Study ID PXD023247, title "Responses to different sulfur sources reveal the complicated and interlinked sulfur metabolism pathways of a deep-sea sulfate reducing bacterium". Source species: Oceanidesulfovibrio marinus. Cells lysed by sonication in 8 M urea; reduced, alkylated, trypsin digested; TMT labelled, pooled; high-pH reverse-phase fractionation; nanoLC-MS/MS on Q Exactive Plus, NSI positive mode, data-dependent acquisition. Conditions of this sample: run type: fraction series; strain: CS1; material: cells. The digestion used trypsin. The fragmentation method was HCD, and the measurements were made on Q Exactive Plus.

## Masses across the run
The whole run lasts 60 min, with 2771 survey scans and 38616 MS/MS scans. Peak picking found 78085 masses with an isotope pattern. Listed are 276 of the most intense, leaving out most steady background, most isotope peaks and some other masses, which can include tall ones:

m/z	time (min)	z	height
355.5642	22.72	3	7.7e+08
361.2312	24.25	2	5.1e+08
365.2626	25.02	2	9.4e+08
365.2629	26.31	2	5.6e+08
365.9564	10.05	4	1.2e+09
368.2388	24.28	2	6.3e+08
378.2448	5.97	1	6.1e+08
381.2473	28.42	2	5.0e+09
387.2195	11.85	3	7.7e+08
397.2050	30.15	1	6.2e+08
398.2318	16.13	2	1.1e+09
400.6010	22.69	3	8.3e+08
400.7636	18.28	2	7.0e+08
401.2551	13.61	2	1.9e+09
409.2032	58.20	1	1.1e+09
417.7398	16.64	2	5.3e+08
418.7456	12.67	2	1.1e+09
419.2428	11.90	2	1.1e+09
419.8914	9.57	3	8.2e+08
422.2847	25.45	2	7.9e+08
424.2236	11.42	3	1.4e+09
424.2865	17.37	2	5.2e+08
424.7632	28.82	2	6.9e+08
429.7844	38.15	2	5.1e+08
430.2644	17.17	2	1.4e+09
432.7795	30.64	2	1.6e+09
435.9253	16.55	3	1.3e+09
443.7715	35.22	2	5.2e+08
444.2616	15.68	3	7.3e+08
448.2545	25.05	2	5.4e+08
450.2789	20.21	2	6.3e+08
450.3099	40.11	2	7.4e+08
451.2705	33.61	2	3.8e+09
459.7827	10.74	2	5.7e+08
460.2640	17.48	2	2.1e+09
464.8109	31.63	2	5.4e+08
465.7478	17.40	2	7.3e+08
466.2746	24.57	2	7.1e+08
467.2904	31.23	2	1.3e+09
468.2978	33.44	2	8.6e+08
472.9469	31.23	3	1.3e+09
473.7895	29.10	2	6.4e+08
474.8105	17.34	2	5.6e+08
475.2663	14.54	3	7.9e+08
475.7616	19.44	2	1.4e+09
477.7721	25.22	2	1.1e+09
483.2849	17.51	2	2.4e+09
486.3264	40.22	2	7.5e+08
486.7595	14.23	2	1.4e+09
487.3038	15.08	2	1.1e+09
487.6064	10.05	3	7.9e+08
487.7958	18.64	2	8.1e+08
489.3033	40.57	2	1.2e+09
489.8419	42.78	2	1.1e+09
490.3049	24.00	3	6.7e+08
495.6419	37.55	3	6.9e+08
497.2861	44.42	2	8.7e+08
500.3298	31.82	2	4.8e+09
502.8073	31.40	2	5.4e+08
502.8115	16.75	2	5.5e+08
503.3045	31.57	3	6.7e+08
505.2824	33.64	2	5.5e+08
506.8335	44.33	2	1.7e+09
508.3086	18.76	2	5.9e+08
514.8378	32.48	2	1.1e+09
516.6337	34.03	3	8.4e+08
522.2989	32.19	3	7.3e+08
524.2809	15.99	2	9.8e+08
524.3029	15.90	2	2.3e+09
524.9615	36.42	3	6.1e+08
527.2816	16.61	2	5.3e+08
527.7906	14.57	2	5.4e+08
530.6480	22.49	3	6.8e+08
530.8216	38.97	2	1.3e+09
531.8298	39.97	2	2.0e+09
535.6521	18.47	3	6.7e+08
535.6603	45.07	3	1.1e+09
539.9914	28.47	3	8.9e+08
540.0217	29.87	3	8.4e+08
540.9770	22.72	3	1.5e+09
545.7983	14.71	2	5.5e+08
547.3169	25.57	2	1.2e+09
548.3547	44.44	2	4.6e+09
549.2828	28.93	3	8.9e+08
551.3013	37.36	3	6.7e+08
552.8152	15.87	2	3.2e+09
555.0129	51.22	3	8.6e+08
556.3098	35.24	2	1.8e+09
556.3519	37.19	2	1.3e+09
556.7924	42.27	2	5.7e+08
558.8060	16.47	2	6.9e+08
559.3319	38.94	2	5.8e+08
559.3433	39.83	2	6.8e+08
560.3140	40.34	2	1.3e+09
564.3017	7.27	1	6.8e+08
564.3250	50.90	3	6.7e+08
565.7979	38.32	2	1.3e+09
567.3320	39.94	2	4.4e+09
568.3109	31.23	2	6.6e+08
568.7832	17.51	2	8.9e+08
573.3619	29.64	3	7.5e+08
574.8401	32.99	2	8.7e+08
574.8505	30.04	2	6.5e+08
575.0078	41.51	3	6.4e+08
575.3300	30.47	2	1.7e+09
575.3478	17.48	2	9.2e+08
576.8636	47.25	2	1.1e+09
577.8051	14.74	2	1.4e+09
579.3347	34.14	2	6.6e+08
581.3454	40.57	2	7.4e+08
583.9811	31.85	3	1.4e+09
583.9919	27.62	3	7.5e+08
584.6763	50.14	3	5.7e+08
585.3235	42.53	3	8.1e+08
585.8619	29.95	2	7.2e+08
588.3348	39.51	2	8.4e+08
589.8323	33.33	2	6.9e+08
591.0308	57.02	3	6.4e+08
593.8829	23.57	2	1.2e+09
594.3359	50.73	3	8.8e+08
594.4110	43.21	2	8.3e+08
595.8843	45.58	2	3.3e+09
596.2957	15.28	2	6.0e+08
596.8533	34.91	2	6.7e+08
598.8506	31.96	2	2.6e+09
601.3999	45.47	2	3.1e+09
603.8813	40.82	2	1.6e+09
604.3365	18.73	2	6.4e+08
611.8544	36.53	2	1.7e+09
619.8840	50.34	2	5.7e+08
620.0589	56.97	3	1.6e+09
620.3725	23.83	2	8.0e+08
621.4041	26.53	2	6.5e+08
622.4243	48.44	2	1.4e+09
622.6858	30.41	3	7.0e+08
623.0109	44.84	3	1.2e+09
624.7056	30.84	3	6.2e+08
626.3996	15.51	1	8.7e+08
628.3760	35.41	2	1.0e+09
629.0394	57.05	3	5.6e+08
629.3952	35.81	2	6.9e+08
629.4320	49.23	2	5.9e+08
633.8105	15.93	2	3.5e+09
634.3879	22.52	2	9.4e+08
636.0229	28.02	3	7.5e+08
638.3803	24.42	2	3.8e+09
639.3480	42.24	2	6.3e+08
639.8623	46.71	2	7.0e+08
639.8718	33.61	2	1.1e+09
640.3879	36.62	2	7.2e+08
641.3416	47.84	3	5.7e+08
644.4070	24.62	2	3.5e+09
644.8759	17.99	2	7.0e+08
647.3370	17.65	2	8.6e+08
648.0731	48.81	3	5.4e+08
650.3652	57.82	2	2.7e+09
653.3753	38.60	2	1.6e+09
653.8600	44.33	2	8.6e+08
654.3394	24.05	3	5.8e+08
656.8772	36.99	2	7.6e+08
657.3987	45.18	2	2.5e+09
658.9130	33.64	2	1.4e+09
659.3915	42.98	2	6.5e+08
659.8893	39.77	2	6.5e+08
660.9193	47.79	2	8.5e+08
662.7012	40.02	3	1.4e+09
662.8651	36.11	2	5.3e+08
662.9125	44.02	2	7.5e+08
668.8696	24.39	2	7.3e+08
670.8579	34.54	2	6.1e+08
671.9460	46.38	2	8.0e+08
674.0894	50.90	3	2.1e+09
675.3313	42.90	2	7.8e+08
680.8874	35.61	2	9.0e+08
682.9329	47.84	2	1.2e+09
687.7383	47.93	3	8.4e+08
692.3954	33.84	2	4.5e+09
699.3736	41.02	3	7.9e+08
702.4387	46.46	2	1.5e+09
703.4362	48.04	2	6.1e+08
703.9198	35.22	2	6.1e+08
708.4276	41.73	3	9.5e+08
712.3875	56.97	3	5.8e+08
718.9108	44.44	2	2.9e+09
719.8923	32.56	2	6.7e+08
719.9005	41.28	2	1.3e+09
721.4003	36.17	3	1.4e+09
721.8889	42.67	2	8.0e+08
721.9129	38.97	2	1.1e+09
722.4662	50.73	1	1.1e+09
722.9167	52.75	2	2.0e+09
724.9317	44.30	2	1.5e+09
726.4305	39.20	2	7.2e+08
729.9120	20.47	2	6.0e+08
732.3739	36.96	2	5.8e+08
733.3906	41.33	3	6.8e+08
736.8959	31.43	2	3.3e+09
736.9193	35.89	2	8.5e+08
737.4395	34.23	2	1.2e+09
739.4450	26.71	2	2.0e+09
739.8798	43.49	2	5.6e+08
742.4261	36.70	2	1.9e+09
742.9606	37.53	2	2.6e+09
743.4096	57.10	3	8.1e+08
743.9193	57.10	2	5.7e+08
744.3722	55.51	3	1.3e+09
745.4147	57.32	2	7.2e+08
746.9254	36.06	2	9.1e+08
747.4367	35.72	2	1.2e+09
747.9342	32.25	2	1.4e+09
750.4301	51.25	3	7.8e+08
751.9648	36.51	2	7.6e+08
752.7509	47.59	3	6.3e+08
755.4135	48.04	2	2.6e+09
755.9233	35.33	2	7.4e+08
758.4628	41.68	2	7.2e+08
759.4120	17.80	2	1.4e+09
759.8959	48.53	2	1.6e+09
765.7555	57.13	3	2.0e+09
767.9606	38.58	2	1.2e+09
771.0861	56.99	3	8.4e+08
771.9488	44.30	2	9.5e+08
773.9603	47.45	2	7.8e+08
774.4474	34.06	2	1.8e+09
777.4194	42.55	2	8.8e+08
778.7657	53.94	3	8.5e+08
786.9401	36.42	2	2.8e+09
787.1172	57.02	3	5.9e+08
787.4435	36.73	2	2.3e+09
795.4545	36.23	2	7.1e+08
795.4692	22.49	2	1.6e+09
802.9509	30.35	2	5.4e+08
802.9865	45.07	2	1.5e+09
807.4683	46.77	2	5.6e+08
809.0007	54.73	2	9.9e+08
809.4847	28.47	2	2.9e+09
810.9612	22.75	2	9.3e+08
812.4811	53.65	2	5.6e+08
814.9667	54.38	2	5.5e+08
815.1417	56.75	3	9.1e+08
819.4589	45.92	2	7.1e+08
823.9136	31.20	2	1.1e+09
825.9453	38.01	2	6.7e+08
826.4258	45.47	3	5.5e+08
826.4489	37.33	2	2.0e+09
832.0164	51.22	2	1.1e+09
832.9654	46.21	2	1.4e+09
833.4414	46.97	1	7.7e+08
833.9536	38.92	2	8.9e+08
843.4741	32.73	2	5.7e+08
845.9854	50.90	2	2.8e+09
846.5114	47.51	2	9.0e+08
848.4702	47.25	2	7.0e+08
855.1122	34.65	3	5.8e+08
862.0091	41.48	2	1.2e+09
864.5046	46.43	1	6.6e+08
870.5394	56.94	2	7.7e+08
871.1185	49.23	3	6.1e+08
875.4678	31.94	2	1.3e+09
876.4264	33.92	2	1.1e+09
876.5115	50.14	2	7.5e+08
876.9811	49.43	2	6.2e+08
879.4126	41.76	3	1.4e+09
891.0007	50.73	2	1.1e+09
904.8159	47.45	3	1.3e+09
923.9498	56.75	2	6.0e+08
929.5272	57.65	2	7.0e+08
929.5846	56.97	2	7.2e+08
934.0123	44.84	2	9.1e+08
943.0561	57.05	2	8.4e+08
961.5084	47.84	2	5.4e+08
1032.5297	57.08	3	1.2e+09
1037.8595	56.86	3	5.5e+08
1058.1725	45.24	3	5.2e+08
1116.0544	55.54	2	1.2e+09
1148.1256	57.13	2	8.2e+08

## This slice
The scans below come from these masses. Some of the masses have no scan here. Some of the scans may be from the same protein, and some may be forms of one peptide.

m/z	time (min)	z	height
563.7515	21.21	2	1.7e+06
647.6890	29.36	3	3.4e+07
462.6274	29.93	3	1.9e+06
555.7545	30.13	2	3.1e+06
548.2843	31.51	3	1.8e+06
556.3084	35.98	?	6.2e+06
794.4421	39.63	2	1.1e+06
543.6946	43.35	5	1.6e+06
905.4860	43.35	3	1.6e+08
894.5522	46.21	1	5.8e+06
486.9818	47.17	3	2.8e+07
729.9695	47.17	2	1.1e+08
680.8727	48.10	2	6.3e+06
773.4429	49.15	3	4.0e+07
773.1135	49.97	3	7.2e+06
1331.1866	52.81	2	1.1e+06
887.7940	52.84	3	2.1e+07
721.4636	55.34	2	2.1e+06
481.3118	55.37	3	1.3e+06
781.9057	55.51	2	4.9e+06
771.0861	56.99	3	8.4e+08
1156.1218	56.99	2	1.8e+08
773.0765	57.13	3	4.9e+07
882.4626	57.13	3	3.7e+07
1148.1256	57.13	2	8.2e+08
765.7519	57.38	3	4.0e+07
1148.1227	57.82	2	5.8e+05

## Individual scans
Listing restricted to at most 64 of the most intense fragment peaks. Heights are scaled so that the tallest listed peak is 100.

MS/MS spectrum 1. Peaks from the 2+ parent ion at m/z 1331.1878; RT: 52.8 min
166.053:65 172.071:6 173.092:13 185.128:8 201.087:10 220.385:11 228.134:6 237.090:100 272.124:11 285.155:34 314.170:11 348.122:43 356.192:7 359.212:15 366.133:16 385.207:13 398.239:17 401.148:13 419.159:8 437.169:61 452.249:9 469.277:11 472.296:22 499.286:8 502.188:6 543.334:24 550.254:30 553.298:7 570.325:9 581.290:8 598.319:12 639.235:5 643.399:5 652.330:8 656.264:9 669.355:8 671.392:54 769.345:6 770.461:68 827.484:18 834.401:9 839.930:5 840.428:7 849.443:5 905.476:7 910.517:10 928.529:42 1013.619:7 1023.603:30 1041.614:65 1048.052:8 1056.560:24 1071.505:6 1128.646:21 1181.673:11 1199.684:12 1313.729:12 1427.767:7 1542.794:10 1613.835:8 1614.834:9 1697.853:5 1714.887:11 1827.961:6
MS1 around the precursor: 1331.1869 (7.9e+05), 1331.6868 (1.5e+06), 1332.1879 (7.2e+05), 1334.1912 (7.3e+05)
ID: (tmt)-EIAQVGTISANNDATIGNIIAEAM(ox), probability 0.99
From: Chaperonin GroEL (groL, A0A6P1ZMB9)
Peaks accounted for: 166.053 -> y1, 172.071 -> internal GN, 173.092 -> y2-CH4SO, 185.128 -> internal IA, 201.087 -> internal AE, 228.134 -> internal QV, 237.090 -> y2, 272.124 -> internal AEA, 285.155 -> internal QVG, 314.170 -> internal IAE, 348.122 -> y3-H2O, 356.192 -> internal AQVG, 359.212 -> b1, 366.133 -> y3, 385.207 -> internal IAEA, 398.239 -> internal IGNI, 419.159 -> y4-H2O, 437.169 -> y4, 472.296 -> b2, 543.334 -> b3, 550.254 -> y5, 643.399 -> a4, 671.392 -> b4, 770.461 -> b5, 827.484 -> b6, 834.401 -> y8, 910.517 -> b7-H2O, 928.529 -> b7, 1013.619 -> a8, 1023.603 -> b8-H2O, 1041.614 -> b8, 1128.646 -> b9, 1181.673 -> b10-H2O, 1199.684 -> b10, 1313.729 -> b11, 1427.767 -> b12, 1542.794 -> b13, 1613.835 -> b14, 1614.834 -> b14 iso1, 1697.853 -> b15-NH3, 1714.887 -> b15, 1827.961 -> b16

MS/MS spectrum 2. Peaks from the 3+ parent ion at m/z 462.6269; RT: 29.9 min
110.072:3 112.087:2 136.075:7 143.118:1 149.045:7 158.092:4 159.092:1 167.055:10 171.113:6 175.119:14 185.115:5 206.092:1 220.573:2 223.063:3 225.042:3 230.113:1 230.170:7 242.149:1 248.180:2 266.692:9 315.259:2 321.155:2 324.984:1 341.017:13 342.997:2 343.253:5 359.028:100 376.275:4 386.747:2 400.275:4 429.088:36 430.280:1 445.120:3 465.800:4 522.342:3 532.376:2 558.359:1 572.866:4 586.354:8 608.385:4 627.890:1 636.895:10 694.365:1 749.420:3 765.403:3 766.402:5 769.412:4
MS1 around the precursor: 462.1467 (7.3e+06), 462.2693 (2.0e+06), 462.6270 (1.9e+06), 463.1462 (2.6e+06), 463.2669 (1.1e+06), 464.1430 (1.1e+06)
ID: LGATLAIVDK(tmt)R, probability 0.99
From: Ribose-phosphate pyrophosphokinase (prs, A0A6P1ZM53)
Peaks accounted for: 112.087 -> imm(R-NH3), 143.118 -> a2, 158.092 -> y1-NH3, 171.113 -> b2, 175.119 -> y1, 230.170 -> cleaved tag, 242.149 -> b3, 266.692 -> y2^2+, 430.280 -> y5^2+, 465.800 -> y6^2+, 522.342 -> y7^2+, 532.376 -> y2, 572.866 -> y8^2+, 608.385 -> y9^2+, 627.890 -> y10-H2O^2+, 636.895 -> y10^2+

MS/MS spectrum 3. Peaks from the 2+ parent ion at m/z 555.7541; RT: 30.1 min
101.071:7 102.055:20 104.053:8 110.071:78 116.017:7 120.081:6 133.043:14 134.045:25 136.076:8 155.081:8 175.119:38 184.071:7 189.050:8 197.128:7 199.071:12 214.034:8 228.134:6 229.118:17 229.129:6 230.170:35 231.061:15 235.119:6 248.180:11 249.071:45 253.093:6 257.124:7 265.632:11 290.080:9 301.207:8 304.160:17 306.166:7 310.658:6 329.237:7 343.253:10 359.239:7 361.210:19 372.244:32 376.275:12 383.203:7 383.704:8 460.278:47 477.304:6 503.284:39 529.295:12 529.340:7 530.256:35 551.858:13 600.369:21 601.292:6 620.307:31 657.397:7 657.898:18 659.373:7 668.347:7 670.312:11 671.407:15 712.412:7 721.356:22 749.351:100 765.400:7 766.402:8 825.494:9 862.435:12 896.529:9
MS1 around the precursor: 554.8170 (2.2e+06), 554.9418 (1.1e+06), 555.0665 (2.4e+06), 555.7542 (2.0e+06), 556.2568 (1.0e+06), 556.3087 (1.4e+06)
ID: (tmt)-MVC(cam)ELDD, probability 0.99
From: Chaperonin GroEL (groL, A0A6P1ZMB9)
Peaks accounted for: 102.055 -> imm(E), 104.053 -> imm(M), 133.043 -> imm(C(cam)), 134.045 -> y1, 230.170 -> cleaved tag, 231.061 -> y2-H2O, 249.071 -> y2, 361.210 -> b1, 460.278 -> b2, 620.307 -> b3, 721.356 -> a4, 749.351 -> b4, 862.435 -> b5

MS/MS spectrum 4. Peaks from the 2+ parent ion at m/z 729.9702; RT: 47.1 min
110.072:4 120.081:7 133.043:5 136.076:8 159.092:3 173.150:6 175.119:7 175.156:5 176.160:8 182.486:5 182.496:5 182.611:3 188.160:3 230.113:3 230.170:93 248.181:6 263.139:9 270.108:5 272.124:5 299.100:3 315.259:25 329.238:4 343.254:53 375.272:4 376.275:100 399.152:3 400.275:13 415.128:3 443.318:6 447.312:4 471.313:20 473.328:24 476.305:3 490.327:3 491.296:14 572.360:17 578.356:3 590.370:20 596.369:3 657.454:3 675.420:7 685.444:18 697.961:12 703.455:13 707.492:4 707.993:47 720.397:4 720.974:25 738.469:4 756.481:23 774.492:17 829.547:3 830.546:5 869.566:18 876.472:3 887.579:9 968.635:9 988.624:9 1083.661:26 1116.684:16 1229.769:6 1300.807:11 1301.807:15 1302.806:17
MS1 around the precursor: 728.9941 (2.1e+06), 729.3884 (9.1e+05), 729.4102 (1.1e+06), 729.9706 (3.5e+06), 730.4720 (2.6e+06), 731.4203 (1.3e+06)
ID: (tmt)-LGATLAIVDK(tmt), probability 0.99
From: Ribose-phosphate pyrophosphokinase (prs, A0A6P1ZM53)
Peaks accounted for: 230.113 -> internal GAT, 230.170 -> cleaved tag, 315.259 -> a1, 343.254 -> b1, 376.275 -> y1, 400.275 -> b2, 443.318 -> a3, 471.313 -> b3, 572.360 -> b4, 590.370 -> y3, 657.454 -> a5, 685.444 -> b5, 703.455 -> y4, 738.469 -> b6-H2O, 756.481 -> b6, 774.492 -> y5, 869.566 -> b7, 887.579 -> y6, 968.635 -> b8, 988.624 -> y7, 1083.661 -> b9, 1116.684 -> y9

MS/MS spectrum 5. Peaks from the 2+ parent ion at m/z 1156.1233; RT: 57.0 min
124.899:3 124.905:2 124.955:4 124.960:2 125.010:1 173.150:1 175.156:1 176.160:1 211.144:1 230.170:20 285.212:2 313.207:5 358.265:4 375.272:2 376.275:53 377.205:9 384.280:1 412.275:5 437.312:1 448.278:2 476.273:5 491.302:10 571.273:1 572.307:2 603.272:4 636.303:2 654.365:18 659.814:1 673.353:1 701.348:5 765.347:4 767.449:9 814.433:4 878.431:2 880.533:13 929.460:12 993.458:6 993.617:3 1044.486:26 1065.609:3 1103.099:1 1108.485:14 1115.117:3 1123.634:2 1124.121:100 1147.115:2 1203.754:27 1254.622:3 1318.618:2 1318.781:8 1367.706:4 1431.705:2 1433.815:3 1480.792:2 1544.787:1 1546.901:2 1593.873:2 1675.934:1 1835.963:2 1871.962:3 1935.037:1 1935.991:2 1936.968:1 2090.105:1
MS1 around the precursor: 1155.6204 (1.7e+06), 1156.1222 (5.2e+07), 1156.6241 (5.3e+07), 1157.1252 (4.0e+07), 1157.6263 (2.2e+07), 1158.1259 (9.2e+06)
ID: (tmt)-M(ox)VC(cam)ELDDPLILIYDK(tmt), probability 0.99
From: Chaperonin GroEL (groL, A0A6P1ZMB9)
Peaks accounted for: 211.144 -> internal PL, 230.170 -> cleaved tag, 358.265 -> y1-H2O, 376.275 -> y1, 377.205 -> b1, 412.275 -> b2-CH4SO, 437.312 -> internal PLIL, 448.278 -> a2, 476.273 -> b2, 491.302 -> y2, 572.307 -> b3-CH4SO, 636.303 -> b3, 654.365 -> y3, 701.348 -> b4-CH4SO, 765.347 -> b4, 767.449 -> y4, 814.433 -> b5-CH4SO, 878.431 -> b5, 880.533 -> y5, 929.460 -> b6-CH4SO, 993.458 -> b6, 993.617 -> y6, 1044.486 -> b7-CH4SO, 1108.485 -> b7, 1124.121 -> precursor-CH4SO^2+, 1147.115 -> precursor-H2O^2+, 1203.754 -> y8, 1254.622 -> b9-CH4SO, 1318.618 -> b9, 1318.781 -> y9, 1367.706 -> b10-CH4SO, 1431.705 -> b10, 1433.815 -> y10, 1480.792 -> b11-CH4SO, 1544.787 -> b11, 1546.901 -> y11, 1593.873 -> b12-CH4SO, 1675.934 -> y12, 1835.963 -> y13, 1871.962 -> b14-CH4SO, 1935.037 -> y14

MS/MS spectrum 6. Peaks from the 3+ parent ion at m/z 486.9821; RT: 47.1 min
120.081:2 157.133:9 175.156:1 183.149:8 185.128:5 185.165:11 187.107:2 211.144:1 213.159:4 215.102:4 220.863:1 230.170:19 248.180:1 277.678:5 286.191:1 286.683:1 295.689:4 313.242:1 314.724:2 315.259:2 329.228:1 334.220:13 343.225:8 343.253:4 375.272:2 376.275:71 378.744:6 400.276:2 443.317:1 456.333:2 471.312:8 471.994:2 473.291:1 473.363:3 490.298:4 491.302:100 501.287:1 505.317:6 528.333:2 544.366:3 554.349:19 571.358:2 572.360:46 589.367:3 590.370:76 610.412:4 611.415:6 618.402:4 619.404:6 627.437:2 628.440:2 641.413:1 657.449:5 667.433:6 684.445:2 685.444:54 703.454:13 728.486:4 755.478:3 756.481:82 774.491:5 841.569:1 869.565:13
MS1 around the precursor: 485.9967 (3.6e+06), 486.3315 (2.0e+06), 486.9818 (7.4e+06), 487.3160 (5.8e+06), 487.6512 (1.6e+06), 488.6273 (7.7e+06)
The same neutral mass as scan 4, at another charge and at about the same time. Shared peaks include scan 4's b4, b5, b6, b7, y1, y3, y4 and y5.
ID: (tmt)-LGATLAIVDK(tmt), probability 0.99
From: Ribose-phosphate pyrophosphokinase (prs, A0A6P1ZM53)
Peaks accounted for: 157.133 -> internal LA-CO, 185.128 -> internal LA, 185.165 -> internal IV-CO, 187.107 -> internal VD-CO, 213.159 -> internal IV, 215.102 -> internal VD, 230.170 -> cleaved tag, 286.683 -> y3-H2O^2+, 295.689 -> y3^2+, 315.259 -> a1, 343.225 -> y4-H2O^2+, 343.253 -> b1, 376.275 -> y1, 378.744 -> y5-H2O^2+, 400.276 -> b2, 443.317 -> a3, 471.312 -> b3, 473.291 -> y2-H2O, 491.302 -> y2, 544.366 -> a4, 554.349 -> b4-H2O, 572.360 -> b4, 590.370 -> y3, 657.449 -> a5, 667.433 -> b5-H2O, 685.444 -> b5, 703.454 -> y4, 728.486 -> a6, 756.481 -> b6, 774.491 -> y5, 841.569 -> a7, 869.565 -> b7

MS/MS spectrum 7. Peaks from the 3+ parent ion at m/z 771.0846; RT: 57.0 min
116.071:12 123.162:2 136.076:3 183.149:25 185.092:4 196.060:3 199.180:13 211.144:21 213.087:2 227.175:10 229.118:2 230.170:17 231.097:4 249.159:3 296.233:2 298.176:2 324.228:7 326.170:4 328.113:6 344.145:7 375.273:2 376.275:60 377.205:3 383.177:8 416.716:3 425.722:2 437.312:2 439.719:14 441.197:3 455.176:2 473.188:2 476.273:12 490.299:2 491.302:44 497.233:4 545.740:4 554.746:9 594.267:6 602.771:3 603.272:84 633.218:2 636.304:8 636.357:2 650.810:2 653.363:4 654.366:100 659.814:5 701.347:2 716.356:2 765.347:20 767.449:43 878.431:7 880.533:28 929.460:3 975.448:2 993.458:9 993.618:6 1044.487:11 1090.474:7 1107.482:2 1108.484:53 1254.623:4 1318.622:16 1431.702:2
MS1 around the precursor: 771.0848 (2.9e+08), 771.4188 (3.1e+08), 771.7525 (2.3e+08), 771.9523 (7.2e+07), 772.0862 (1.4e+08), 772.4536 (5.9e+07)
The same neutral mass as scan 5, in a different charge state and at about the same time. The peaks in common include scan 5's b9, b10, y1, y2, y3, y4, y5 and y6.
ID: (tmt)-M(ox)VC(cam)ELDDPLILIYDK(tmt), probability 0.99
From: Chaperonin GroEL (groL, A0A6P1ZMB9)
Peaks accounted for: 136.076 -> imm(Y), 183.149 -> internal PL-CO, 185.092 -> internal DP-CO, 199.180 -> internal LI-CO, 211.144 -> internal PL, 213.087 -> internal DP, 227.175 -> internal LI, 229.118 -> internal LD, 230.170 -> cleaved tag, 324.228 -> internal PLI, 326.170 -> internal DPL, 328.113 -> internal DDP, 344.145 -> internal LDD, 376.275 -> y1, 377.205 -> b1, 437.312 -> internal PLIL, 441.197 -> internal LDDP, 473.188 -> internal ELDD, 476.273 -> b2, 491.302 -> y2, 636.304 -> b3, 636.357 -> y3-H2O, 654.366 -> y3, 701.347 -> b4-CH4SO, 765.347 -> b4, 767.449 -> y4, 878.431 -> b5, 880.533 -> y5, 929.460 -> b6-CH4SO, 975.448 -> b6-H2O, 993.458 -> b6, 993.618 -> y6, 1044.487 -> b7-CH4SO, 1090.474 -> b7-H2O, 1108.484 -> b7, 1254.623 -> b9-CH4SO, 1318.622 -> b9, 1431.702 -> b10

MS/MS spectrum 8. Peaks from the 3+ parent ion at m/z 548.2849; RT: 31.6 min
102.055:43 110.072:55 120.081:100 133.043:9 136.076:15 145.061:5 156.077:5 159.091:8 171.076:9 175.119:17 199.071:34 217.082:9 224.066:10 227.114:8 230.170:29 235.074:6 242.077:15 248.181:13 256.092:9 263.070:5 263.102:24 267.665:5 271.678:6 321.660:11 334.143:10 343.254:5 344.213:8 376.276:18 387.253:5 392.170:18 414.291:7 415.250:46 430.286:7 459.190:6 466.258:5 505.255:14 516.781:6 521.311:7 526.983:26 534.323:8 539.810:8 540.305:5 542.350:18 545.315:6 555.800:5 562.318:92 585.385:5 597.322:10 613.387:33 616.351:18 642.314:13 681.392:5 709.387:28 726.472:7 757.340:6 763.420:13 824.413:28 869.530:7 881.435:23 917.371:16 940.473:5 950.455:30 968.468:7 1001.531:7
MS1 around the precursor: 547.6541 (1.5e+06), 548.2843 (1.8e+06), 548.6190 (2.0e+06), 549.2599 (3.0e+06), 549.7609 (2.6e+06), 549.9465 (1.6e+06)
ID: (tmt)-LAQAIC(cam)DHLGC(cam)R, probability 0.99
From: Ribose-phosphate pyrophosphokinase (prs, A0A6P1ZM53)
Peaks accounted for: 110.072 -> imm(H), 133.043 -> imm(C(cam)), 175.119 -> y1, 230.170 -> cleaved tag, 321.660 -> y5^2+, 343.254 -> b1, 392.170 -> y3, 414.291 -> b2, 459.190 -> y7^2+, 505.255 -> y4, 542.350 -> b3, 613.387 -> b4, 642.314 -> y5, 726.472 -> b5, 757.340 -> y6, 917.371 -> y7, 1001.531 -> b7

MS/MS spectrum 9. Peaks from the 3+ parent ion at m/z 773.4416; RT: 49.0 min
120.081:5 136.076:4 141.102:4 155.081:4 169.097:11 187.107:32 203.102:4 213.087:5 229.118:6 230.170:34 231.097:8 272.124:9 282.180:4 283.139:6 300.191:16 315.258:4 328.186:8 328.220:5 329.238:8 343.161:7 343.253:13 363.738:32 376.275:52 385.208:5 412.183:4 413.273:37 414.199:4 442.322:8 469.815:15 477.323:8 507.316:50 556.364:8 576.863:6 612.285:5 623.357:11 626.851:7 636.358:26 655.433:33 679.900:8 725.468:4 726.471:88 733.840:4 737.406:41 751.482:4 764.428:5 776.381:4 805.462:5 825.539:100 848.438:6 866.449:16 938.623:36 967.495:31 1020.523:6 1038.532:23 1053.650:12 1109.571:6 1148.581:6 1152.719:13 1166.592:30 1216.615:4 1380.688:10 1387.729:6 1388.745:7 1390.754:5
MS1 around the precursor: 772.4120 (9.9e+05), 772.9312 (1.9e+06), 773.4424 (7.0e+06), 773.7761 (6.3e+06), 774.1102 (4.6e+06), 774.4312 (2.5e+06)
ID: (tmt)-IVGGVAVIN(deam)VGAATETEMK(tmt), probability 0.99
From: Chaperonin GroEL (groL, A0A6P1ZMB9)
Peaks accounted for: 203.102 -> internal TE-CO, 213.087 -> internal TE-H2O, 229.118 -> internal IN(deam), 230.170 -> cleaved tag, 231.097 -> internal TE, 272.124 -> internal N(deam)VG, 315.258 -> a1, 328.186 -> internal VIN(deam), 343.161 -> internal N(deam)VGA, 343.253 -> b1, 376.275 -> y1, 385.208 -> internal IN(deam)VG, 442.322 -> b2, 507.316 -> y2, 556.364 -> b4, 636.358 -> y3, 655.433 -> b5, 726.471 -> b6, 737.406 -> y4, 825.539 -> b7, 848.438 -> y5-H2O, 866.449 -> y5, 938.623 -> b8, 967.495 -> y6, 1020.523 -> y7-H2O, 1038.532 -> y7, 1053.650 -> b9, 1109.571 -> y8, 1148.581 -> y9-H2O, 1152.719 -> b10, 1166.592 -> y9, 1380.688 -> y11

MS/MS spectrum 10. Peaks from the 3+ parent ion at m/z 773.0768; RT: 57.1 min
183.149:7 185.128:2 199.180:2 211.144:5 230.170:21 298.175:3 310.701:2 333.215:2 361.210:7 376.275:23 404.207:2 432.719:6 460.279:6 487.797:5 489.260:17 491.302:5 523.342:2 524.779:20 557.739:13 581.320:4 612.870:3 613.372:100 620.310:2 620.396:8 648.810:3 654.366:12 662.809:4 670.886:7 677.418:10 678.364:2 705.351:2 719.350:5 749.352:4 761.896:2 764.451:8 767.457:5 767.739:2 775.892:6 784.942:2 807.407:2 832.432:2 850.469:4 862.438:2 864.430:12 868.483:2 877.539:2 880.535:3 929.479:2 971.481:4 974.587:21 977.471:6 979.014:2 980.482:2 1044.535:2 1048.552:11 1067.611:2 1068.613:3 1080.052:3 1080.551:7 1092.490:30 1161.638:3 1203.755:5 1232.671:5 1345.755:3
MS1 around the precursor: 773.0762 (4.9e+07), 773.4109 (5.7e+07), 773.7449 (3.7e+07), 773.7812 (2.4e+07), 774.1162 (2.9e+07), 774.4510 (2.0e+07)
ID: no confident match

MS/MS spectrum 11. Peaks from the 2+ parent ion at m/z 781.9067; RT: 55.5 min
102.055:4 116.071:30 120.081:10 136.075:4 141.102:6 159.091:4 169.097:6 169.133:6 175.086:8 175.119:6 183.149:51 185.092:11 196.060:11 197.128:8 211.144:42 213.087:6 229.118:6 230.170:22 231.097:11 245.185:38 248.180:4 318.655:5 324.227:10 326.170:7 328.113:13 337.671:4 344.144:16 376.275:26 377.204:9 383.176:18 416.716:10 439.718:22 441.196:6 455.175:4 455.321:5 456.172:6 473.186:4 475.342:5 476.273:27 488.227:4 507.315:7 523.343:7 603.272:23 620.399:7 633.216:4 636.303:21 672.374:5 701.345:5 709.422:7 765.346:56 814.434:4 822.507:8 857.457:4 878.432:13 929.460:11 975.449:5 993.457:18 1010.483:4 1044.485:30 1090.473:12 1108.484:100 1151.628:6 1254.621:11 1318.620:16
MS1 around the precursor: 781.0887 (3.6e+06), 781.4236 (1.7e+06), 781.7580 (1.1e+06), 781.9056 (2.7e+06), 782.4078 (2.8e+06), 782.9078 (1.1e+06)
Relative to scan 7, this peptide measures about 748.43 Da lighter. Recurring here: scan 7's b1, b2, b3, b4, b5, b6, b7 and b9. Shifted by that mass: that scan's y6 to 245.185 (y2 here).
ID: (tmt)-M(ox)VC(cam)ELDDPLIL, probability 0.99
From: Chaperonin GroEL (groL, A0A6P1ZMB9)
Peaks accounted for: 102.055 -> imm(E), 230.170 -> cleaved tag, 245.185 -> y2, 324.227 -> internal PLI, 326.170 -> internal DPL, 328.113 -> internal DDP, 344.144 -> internal LDD, 377.204 -> b1, 441.196 -> internal LDDP, 455.321 -> y4, 473.186 -> internal ELDD, 476.273 -> b2, 636.303 -> b3, 701.345 -> b4-CH4SO, 765.346 -> b4, 814.434 -> b5-CH4SO, 878.432 -> b5, 929.460 -> b6-CH4SO, 975.449 -> b6-H2O, 993.457 -> b6, 1044.485 -> b7-CH4SO, 1090.473 -> b7-H2O, 1108.484 -> b7, 1254.621 -> b9-CH4SO, 1318.620 -> b9

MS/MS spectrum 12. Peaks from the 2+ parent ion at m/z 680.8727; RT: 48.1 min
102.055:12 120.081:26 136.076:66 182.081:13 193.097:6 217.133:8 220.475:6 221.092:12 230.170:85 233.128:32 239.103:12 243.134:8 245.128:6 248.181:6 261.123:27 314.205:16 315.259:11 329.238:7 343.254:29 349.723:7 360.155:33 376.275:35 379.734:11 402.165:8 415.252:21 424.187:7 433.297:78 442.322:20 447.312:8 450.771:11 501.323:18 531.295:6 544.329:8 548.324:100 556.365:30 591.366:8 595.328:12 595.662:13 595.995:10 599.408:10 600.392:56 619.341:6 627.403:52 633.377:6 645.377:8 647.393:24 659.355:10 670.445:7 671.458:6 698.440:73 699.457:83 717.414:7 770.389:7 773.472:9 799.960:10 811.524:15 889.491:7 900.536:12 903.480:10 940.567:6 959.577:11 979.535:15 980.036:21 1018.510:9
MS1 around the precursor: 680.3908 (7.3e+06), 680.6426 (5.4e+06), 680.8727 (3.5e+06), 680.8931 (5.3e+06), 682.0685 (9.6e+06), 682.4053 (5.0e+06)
ID: (tmt)-VTAVVPYYGY, probability 0.99
From: Ribose-phosphate pyrophosphokinase (prs, A0A6P1ZM53)
Peaks accounted for: 136.076 -> imm(Y), 182.081 -> y1, 221.092 -> y2-H2O, 230.170 -> cleaved tag, 239.103 -> y2, 329.238 -> b1, 402.165 -> y3, 424.187 -> internal PYY, 501.323 -> b3, 600.392 -> b4, 699.457 -> b5, 959.577 -> b7

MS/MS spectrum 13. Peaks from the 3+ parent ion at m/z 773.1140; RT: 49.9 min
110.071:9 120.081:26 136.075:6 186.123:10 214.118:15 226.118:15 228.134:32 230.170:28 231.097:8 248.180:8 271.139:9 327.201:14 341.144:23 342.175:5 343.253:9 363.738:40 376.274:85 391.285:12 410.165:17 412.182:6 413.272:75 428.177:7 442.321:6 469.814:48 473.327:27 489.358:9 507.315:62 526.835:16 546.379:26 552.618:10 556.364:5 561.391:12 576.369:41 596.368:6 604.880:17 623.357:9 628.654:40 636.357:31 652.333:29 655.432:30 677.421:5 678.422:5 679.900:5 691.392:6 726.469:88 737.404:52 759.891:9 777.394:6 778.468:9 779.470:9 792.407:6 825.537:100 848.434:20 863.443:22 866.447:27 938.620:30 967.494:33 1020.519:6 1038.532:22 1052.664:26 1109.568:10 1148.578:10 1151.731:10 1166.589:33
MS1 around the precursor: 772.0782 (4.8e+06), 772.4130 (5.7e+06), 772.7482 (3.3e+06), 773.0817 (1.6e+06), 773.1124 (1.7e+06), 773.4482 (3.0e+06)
Relative to scan 9, the neutral mass is about 0.98 Da lighter. Shared peaks include that scan's y2, y3, y4, y5, y6, y7, y8 and y9. Moved by the same mass: that scan's b9 to 1052.664, b10 to 1151.731.
ID: (tmt)-IVGGVAVINVGAATETEMK(tmt), probability 0.99
From: Chaperonin GroEL (groL, A0A6P1ZMB9)
Peaks accounted for: 186.123 -> internal NV-CO, 214.118 -> internal NV, 228.134 -> internal IN, 230.170 -> cleaved tag, 231.097 -> internal TE, 271.139 -> internal NVG, 327.201 -> internal VIN, 342.175 -> internal NVGA, 343.253 -> b1, 376.274 -> y1, 442.321 -> b2, 507.315 -> y2, 556.364 -> b4, 636.357 -> y3, 655.432 -> b5, 726.469 -> b6, 737.404 -> y4, 825.537 -> b7, 848.434 -> y5-H2O, 866.447 -> y5, 938.620 -> b8, 967.494 -> y6, 1020.519 -> y7-H2O, 1038.532 -> y7, 1052.664 -> b9, 1109.568 -> y8, 1148.578 -> y9-H2O, 1151.731 -> b10, 1166.589 -> y9

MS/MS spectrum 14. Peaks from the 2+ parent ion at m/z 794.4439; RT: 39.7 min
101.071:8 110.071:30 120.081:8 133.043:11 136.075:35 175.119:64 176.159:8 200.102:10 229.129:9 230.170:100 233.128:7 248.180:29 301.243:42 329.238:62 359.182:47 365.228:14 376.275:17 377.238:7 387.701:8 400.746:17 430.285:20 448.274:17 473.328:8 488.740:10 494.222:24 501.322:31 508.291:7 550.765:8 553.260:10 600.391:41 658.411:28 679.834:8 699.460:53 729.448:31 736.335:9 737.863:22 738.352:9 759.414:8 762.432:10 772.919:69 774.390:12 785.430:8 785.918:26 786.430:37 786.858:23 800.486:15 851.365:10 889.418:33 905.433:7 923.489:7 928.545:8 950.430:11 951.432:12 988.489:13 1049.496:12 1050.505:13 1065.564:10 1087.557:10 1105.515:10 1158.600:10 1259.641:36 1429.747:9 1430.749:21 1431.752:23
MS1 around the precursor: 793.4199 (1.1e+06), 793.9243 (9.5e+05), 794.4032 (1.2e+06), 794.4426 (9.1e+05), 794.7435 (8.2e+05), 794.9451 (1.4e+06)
Relative to scan 12, this peptide measures about 227.14 Da heavier. Shared peaks include scan 12's b1, b3, b4 and b5.
ID: (tmt)-VTAVVPYYGYAR, probability 0.99
From: Ribose-phosphate pyrophosphokinase (prs, A0A6P1ZM53)
Peaks accounted for: 136.075 -> imm(Y), 175.119 -> y1, 229.129 -> y2-NH3, 230.170 -> cleaved tag, 301.243 -> a1, 329.238 -> b1, 430.285 -> b2, 473.328 -> a3, 501.322 -> b3, 600.391 -> b4, 699.460 -> b5, 785.430 -> precursor-H2O^2+, 785.918 -> precursor-NH3^2+, 889.418 -> y7, 988.489 -> y8, 1087.557 -> y9, 1158.600 -> y10, 1259.641 -> y11

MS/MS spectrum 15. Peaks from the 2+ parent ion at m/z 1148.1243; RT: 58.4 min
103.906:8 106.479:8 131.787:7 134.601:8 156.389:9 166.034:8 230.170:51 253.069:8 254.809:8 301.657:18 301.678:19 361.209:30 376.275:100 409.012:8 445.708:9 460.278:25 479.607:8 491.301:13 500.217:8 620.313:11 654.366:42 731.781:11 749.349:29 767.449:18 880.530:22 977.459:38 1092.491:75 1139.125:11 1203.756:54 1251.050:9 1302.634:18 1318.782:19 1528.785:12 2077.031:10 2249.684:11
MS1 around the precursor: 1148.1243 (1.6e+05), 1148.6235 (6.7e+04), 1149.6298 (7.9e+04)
Against scan 7, the neutral mass is about 16.00 Da lighter. Recurring here: that scan's y1, y2, y3, y4 and y5. Shifted by that mass: scan 7's b1 to 361.209, b2 to 460.278, b3 to 620.313, b4 to 749.349, b6 to 977.459.
ID: (tmt)-MVC(cam)ELDDPLILIYDK(tmt), probability 0.99
From: Chaperonin GroEL (groL, A0A6P1ZMB9)
Peaks accounted for: 230.170 -> cleaved tag, 361.209 -> b1, 376.275 -> y1, 460.278 -> b2, 491.301 -> y2, 620.313 -> b3, 654.366 -> y3, 749.349 -> b4, 767.449 -> y4, 880.530 -> y5, 977.459 -> b6, 1092.491 -> b7, 1139.125 -> precursor-H2O^2+, 1203.756 -> y8, 1302.634 -> b9, 1318.782 -> y9, 1528.785 -> b11

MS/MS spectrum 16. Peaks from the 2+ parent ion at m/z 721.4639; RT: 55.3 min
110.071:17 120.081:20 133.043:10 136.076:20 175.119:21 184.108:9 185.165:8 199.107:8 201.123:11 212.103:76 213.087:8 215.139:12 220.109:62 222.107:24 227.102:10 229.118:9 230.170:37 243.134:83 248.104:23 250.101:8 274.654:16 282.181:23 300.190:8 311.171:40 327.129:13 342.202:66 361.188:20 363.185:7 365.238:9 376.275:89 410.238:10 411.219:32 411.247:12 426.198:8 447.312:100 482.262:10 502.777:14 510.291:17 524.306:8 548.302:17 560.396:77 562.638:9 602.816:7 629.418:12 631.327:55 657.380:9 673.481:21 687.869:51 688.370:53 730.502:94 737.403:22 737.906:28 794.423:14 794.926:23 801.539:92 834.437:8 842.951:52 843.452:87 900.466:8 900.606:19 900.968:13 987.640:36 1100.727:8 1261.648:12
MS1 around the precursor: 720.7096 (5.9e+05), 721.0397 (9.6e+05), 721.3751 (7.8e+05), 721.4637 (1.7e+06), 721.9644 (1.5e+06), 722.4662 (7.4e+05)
ID: LEVLSVAGLLAK(tmt), probability 0.99
From: Ribose-phosphate pyrophosphokinase (prs, A0A6P1ZM53)
Peaks accounted for: 215.139 -> a2, 230.170 -> cleaved tag, 243.134 -> b2, 282.181 -> internal VLS-H2O, 300.190 -> internal VLS, 342.202 -> b3, 376.275 -> y1, 447.312 -> y2, 524.306 -> b5-H2O, 560.396 -> y3, 673.481 -> y4, 730.502 -> y5, 801.539 -> y6, 900.606 -> y7, 987.640 -> y8, 1100.727 -> y9

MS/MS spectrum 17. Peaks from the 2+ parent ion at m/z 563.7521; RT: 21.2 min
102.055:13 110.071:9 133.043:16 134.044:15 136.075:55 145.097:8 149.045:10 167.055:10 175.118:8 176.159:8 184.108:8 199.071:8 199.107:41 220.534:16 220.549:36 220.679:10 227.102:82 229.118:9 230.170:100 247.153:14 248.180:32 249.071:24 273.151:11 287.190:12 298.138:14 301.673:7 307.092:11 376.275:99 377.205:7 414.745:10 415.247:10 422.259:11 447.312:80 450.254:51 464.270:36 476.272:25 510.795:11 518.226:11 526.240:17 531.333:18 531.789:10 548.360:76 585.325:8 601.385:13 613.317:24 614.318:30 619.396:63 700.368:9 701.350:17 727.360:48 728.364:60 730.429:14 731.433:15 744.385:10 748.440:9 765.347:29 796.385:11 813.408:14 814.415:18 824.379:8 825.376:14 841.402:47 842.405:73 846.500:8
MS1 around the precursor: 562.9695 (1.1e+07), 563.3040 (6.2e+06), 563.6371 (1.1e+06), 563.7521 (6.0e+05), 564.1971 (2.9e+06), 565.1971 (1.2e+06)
Compared with scan 3, the neutral mass is about 16.00 Da heavier. The peaks in common include that scan's y1 and y2. Moved by the same mass: scan 3's b1 to 377.205, b2 to 476.272, b4 to 765.347.
ID: (tmt)-M(ox)VC(cam)ELDD, probability 0.70; else something else, probability 0.30
From: Chaperonin GroEL (groL, A0A6P1ZMB9), if the peptide is right
Peaks accounted for: 102.055 -> imm(E), 133.043 -> imm(C(cam)), 134.044 -> y1, 230.170 -> cleaved tag, 249.071 -> y2, 377.205 -> b1, 476.272 -> b2, 701.350 -> b4-CH4SO, 765.347 -> b4

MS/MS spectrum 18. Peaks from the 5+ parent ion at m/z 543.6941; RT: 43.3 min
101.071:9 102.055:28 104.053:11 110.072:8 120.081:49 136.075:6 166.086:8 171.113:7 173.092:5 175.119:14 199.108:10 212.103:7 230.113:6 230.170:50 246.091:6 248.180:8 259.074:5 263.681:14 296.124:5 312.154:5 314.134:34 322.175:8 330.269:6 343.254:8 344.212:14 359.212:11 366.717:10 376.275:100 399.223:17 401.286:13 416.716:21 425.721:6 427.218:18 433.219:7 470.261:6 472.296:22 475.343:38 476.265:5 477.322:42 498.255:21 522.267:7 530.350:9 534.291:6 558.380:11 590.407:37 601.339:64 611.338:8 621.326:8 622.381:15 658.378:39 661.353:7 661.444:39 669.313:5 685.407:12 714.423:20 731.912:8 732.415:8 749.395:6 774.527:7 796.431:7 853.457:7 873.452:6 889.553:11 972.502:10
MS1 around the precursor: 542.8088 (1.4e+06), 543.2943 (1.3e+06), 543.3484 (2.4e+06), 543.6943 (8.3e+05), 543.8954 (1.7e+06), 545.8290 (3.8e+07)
ID: (tmt)-EIELEDK(tmt)FENMGAQM(ox)VK(tmt), probability 0.98
From: Chaperonin GroEL (groL, A0A6P1ZMB9)
Peaks accounted for: 101.071 -> imm(Q), 102.055 -> imm(E), 104.053 -> imm(M), 120.081 -> imm(F), 230.170 -> cleaved tag, 359.212 -> b1, 376.275 -> y1, 472.296 -> b2, 475.343 -> y2, 558.380 -> y3-CH4SO, 601.339 -> b3, 622.381 -> y3, 658.378 -> b7^2+, 714.423 -> b4, 731.912 -> b8^2+, 732.415 -> b8^2+ iso1, 796.431 -> b9^2+, 853.457 -> b10^2+

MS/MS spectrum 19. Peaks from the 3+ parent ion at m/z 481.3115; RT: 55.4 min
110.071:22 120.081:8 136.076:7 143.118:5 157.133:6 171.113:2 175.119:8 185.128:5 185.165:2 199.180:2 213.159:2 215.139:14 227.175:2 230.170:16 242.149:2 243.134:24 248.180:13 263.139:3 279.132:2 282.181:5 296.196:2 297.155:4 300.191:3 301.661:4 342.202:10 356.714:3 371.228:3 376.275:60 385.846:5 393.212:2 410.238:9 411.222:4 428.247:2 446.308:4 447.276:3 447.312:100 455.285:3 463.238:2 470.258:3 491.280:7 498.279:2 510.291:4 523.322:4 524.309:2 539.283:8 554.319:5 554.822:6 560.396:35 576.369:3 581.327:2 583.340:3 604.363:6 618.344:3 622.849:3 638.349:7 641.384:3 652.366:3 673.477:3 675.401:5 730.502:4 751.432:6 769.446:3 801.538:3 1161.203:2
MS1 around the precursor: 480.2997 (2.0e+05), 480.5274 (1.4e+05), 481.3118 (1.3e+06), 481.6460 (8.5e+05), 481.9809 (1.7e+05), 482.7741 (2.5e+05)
The same neutral mass as scan 16, in a different charge state and at about the same time. Shared peaks include that scan's b2, b3, y1, y2, y3, y4, y5 and y6.
ID: LEVLSVAGLLAK(tmt), probability 0.99
From: Ribose-phosphate pyrophosphokinase (prs, A0A6P1ZM53)
Peaks accounted for: 143.118 -> internal VA-CO, 157.133 -> internal LA-CO, 171.113 -> internal VA, 185.128 -> internal LA, 185.165 -> internal VL-CO, 199.180 -> internal LL-CO, 213.159 -> internal VL, 215.139 -> a2, 227.175 -> internal LL, 230.170 -> cleaved tag, 242.149 -> internal AGL, 243.134 -> b2, 282.181 -> internal VLS-H2O, 300.191 -> internal VLS, 342.202 -> b3, 371.228 -> internal LSVA, 376.275 -> y1, 447.312 -> y2, 455.285 -> b4, 524.309 -> b5-H2O, 560.396 -> y3, 641.384 -> b6, 673.477 -> y4, 730.502 -> y5, 751.432 -> b8-H2O, 769.446 -> b8, 801.538 -> y6

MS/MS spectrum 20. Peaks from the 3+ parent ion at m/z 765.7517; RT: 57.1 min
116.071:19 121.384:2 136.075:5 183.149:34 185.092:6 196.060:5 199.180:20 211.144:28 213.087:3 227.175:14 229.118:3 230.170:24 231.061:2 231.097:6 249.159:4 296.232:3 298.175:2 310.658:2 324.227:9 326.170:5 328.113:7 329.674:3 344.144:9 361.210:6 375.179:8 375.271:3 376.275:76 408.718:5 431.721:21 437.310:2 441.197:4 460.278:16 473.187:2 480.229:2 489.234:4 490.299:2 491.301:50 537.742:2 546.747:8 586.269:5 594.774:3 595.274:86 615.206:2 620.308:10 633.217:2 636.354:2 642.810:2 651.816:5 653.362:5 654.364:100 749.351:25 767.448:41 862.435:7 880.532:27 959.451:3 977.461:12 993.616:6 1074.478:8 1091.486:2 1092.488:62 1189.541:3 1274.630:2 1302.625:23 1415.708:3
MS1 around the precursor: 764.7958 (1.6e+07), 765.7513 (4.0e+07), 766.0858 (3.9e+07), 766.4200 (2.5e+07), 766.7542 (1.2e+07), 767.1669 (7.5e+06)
Same neutral mass as scan 15, at another charge. Recurring here: that scan's b6, b7, b9, y1, y2, y3, y4 and y5.
ID: (tmt)-MVC(cam)ELDDPLILIYDK(tmt), probability 0.99
From: Chaperonin GroEL (groL, A0A6P1ZMB9)
Peaks accounted for: 136.075 -> imm(Y), 183.149 -> internal PL-CO, 185.092 -> internal DP-CO, 199.180 -> internal LI-CO, 211.144 -> internal PL, 213.087 -> internal DP, 227.175 -> internal LI, 229.118 -> internal LD, 230.170 -> cleaved tag, 231.061 -> internal DD, 324.227 -> internal PLI, 326.170 -> internal DPL, 328.113 -> internal DDP, 344.144 -> internal LDD, 361.210 -> b1, 376.275 -> y1, 437.310 -> internal PLIL, 441.197 -> internal LDDP, 460.278 -> b2, 473.187 -> internal ELDD, 491.301 -> y2, 620.308 -> b3, 636.354 -> y3-H2O, 654.364 -> y3, 749.351 -> b4, 767.448 -> y4, 862.435 -> b5, 880.532 -> y5, 959.451 -> b6-H2O, 977.461 -> b6, 993.616 -> y6, 1074.478 -> b7-H2O, 1092.488 -> b7, 1189.541 -> b8, 1274.630 -> a9, 1302.625 -> b9, 1415.708 -> b10

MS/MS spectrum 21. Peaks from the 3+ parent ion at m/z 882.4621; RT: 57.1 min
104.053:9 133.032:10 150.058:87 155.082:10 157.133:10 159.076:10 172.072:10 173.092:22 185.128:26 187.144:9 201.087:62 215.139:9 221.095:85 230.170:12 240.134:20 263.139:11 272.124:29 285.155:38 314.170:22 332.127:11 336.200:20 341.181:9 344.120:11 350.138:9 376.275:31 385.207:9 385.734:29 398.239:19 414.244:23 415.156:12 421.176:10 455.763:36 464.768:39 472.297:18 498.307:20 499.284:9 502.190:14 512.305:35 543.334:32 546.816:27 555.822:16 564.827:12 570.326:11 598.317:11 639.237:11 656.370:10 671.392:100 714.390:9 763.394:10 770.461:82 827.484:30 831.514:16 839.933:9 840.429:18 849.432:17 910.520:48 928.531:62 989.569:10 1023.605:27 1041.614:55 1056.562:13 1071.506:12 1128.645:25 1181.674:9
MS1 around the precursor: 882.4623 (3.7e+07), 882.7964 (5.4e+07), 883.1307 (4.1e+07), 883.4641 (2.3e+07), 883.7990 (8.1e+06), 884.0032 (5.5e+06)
Compared with scan 1, this peptide measures about 16.00 Da lighter. The peaks in common include that scan's b2, b3, b4, b5, b6, b7, b8 and b9. Shifted by that mass: that scan's y1 to 150.058, y2 to 221.095, y3 to 350.138, y4 to 421.176.
ID: (tmt)-EIAQVGTISANNDATIGNIIAEAM, probability 0.99
From: Chaperonin GroEL (groL, A0A6P1ZMB9)
Peaks accounted for: 104.053 -> imm(M), 150.058 -> y1, 155.082 -> internal AT-H2O, 157.133 -> internal IA-CO, 159.076 -> internal GT, 172.072 -> internal GN, 173.092 -> internal AT, 185.128 -> internal IA, 187.144 -> internal TI-CO, 201.087 -> internal AE, 215.139 -> internal TI, 221.095 -> y2, 230.170 -> cleaved tag, 272.124 -> internal AEA, 285.155 -> internal QVG, 314.170 -> internal IAE, 332.127 -> y3-H2O, 344.120 -> internal NND, 350.138 -> y3, 385.207 -> internal IAEA, 398.239 -> internal IGNI, 415.156 -> internal ANND, 421.176 -> y4, 472.297 -> b2, 543.334 -> b3, 671.392 -> b4, 770.461 -> b5, 827.484 -> b6, 910.520 -> b7-H2O, 928.531 -> b7, 1023.605 -> b8-H2O, 1041.614 -> b8, 1128.645 -> b9, 1181.674 -> b10-H2O

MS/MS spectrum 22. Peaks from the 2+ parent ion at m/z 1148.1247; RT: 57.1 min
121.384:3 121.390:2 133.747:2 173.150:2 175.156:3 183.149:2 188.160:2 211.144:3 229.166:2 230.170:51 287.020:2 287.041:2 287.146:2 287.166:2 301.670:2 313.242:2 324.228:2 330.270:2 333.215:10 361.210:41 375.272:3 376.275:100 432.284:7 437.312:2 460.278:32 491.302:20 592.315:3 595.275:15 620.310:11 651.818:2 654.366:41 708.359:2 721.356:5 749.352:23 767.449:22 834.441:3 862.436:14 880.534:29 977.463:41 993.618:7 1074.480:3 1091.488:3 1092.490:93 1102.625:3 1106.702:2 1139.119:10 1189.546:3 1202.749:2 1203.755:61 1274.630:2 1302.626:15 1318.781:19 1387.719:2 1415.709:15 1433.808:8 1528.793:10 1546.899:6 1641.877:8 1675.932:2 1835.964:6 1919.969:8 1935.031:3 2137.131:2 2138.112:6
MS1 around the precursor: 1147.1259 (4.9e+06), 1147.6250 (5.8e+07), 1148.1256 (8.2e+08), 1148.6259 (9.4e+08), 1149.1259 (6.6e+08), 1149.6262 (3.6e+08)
Same precursor as scan 15. The peaks in common include scan 15's b11, y1, y2, y3, y4, y5, y8 and y9.
ID: (tmt)-MVC(cam)ELDDPLILIYDK(tmt), probability 0.99
From: Chaperonin GroEL (groL, A0A6P1ZMB9)
Peaks accounted for: 183.149 -> internal PL-CO, 211.144 -> internal PL, 230.170 -> cleaved tag, 324.228 -> internal PLI, 333.215 -> a1, 361.210 -> b1, 376.275 -> y1, 432.284 -> a2, 437.312 -> internal PLIL, 460.278 -> b2, 491.302 -> y2, 592.315 -> a3, 620.310 -> b3, 654.366 -> y3, 721.356 -> a4, 749.352 -> b4, 767.449 -> y4, 834.441 -> a5, 862.436 -> b5, 880.534 -> y5, 977.463 -> b6, 993.618 -> y6, 1074.480 -> b7-H2O, 1092.490 -> b7, 1106.702 -> y7, 1139.119 -> precursor-H2O^2+, 1189.546 -> b8, 1203.755 -> y8, 1274.630 -> a9, 1302.626 -> b9, 1318.781 -> y9, 1387.719 -> a10, 1415.709 -> b10, 1433.808 -> y10, 1528.793 -> b11, 1546.899 -> y11, 1641.877 -> b12, 1675.932 -> y12, 1835.964 -> y13, 1919.969 -> b14, 1935.031 -> y14

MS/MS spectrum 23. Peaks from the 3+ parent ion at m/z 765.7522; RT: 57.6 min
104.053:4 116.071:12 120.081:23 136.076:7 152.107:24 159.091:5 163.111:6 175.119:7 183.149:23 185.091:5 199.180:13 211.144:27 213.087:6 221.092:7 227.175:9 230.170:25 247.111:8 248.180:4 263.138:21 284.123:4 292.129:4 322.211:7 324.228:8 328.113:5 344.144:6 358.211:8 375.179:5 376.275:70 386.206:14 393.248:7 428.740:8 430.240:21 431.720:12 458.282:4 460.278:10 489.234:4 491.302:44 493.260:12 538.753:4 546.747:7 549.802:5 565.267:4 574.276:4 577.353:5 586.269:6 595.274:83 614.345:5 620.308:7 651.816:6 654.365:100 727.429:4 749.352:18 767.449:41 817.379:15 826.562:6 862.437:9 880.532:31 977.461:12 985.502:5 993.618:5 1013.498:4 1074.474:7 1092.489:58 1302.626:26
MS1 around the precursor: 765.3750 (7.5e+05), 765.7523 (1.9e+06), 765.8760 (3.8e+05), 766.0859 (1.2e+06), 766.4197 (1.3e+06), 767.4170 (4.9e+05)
The same neutral mass as scan 22, at another charge and at about the same time. Shared peaks include scan 22's b7, b9, y1, y2, y3, y4, y5 and y6.
ID: (tmt)-MVC(cam)ELDDPLILIYDK(tmt), probability 0.99
From: Chaperonin GroEL (groL, A0A6P1ZMB9)
Peaks accounted for: 104.053 -> imm(M), 136.076 -> imm(Y), 183.149 -> internal PL-CO, 185.091 -> internal DP-CO, 199.180 -> internal LI-CO, 211.144 -> internal PL, 213.087 -> internal DP, 227.175 -> internal LI, 230.170 -> cleaved tag, 324.228 -> internal PLI, 328.113 -> internal DDP, 344.144 -> internal LDD, 376.275 -> y1, 460.278 -> b2, 491.302 -> y2, 620.308 -> b3, 654.365 -> y3, 749.352 -> b4, 767.449 -> y4, 862.437 -> b5, 880.532 -> y5, 977.461 -> b6, 993.618 -> y6, 1074.474 -> b7-H2O, 1092.489 -> b7, 1302.626 -> b9

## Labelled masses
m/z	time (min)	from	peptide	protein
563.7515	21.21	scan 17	(tmt)-M(ox)VC(cam)ELDD (uncertain)	groL, if the peptide is right
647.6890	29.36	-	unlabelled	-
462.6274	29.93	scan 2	LGATLAIVDK(tmt)R	prs
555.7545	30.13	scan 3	(tmt)-MVC(cam)ELDD	groL
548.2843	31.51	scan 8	(tmt)-LAQAIC(cam)DHLGC(cam)R	prs
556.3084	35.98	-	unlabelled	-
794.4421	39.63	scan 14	(tmt)-VTAVVPYYGYAR	prs
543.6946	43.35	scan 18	(tmt)-EIELEDK(tmt)FENMGAQM(ox)VK(tmt)	groL
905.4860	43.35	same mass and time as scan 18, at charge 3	(tmt)-EIELEDK(tmt)FENMGAQM(ox)VK(tmt)	groL
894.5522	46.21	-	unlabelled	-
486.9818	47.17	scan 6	(tmt)-LGATLAIVDK(tmt)	prs
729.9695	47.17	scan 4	(tmt)-LGATLAIVDK(tmt)	prs
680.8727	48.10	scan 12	(tmt)-VTAVVPYYGY	prs
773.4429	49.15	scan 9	(tmt)-IVGGVAVIN(deam)VGAATETEMK(tmt)	groL
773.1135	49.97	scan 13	(tmt)-IVGGVAVINVGAATETEMK(tmt)	groL
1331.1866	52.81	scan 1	(tmt)-EIAQVGTISANNDATIGNIIAEAM(ox)	groL
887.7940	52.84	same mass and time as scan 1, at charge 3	(tmt)-EIAQVGTISANNDATIGNIIAEAM(ox)	groL
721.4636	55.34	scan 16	LEVLSVAGLLAK(tmt)	prs
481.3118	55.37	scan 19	LEVLSVAGLLAK(tmt)	prs
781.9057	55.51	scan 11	(tmt)-M(ox)VC(cam)ELDDPLIL	groL
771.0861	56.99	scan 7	(tmt)-M(ox)VC(cam)ELDDPLILIYDK(tmt)	groL
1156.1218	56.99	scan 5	(tmt)-M(ox)VC(cam)ELDDPLILIYDK(tmt)	groL
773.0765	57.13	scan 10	unlabelled	-
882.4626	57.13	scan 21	(tmt)-EIAQVGTISANNDATIGNIIAEAM	groL
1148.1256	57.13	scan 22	(tmt)-MVC(cam)ELDDPLILIYDK(tmt)	groL
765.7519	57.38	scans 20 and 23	(tmt)-MVC(cam)ELDDPLILIYDK(tmt)	groL
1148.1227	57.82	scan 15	(tmt)-MVC(cam)ELDDPLILIYDK(tmt)	groL

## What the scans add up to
- Scans 1, 3, 5, 7, 9, 11, 13, 15, 18, 20, 21, 22 and 23: 6 peptides of Chaperonin GroEL (groL, A0A6P1ZMB9). These scans cover residues 58-74, 142-165, 210-224 and 371-389 of its 548 residues. Scan 17 may belong here too.
- Scans 2, 4, 6, 8, 12, 14, 16 and 19: 6 peptides of Ribose-phosphate pyrophosphokinase (prs, A0A6P1ZM53). These scans cover residues 16-27, 86-97, 183-193 and 285-296 of its 312 residues.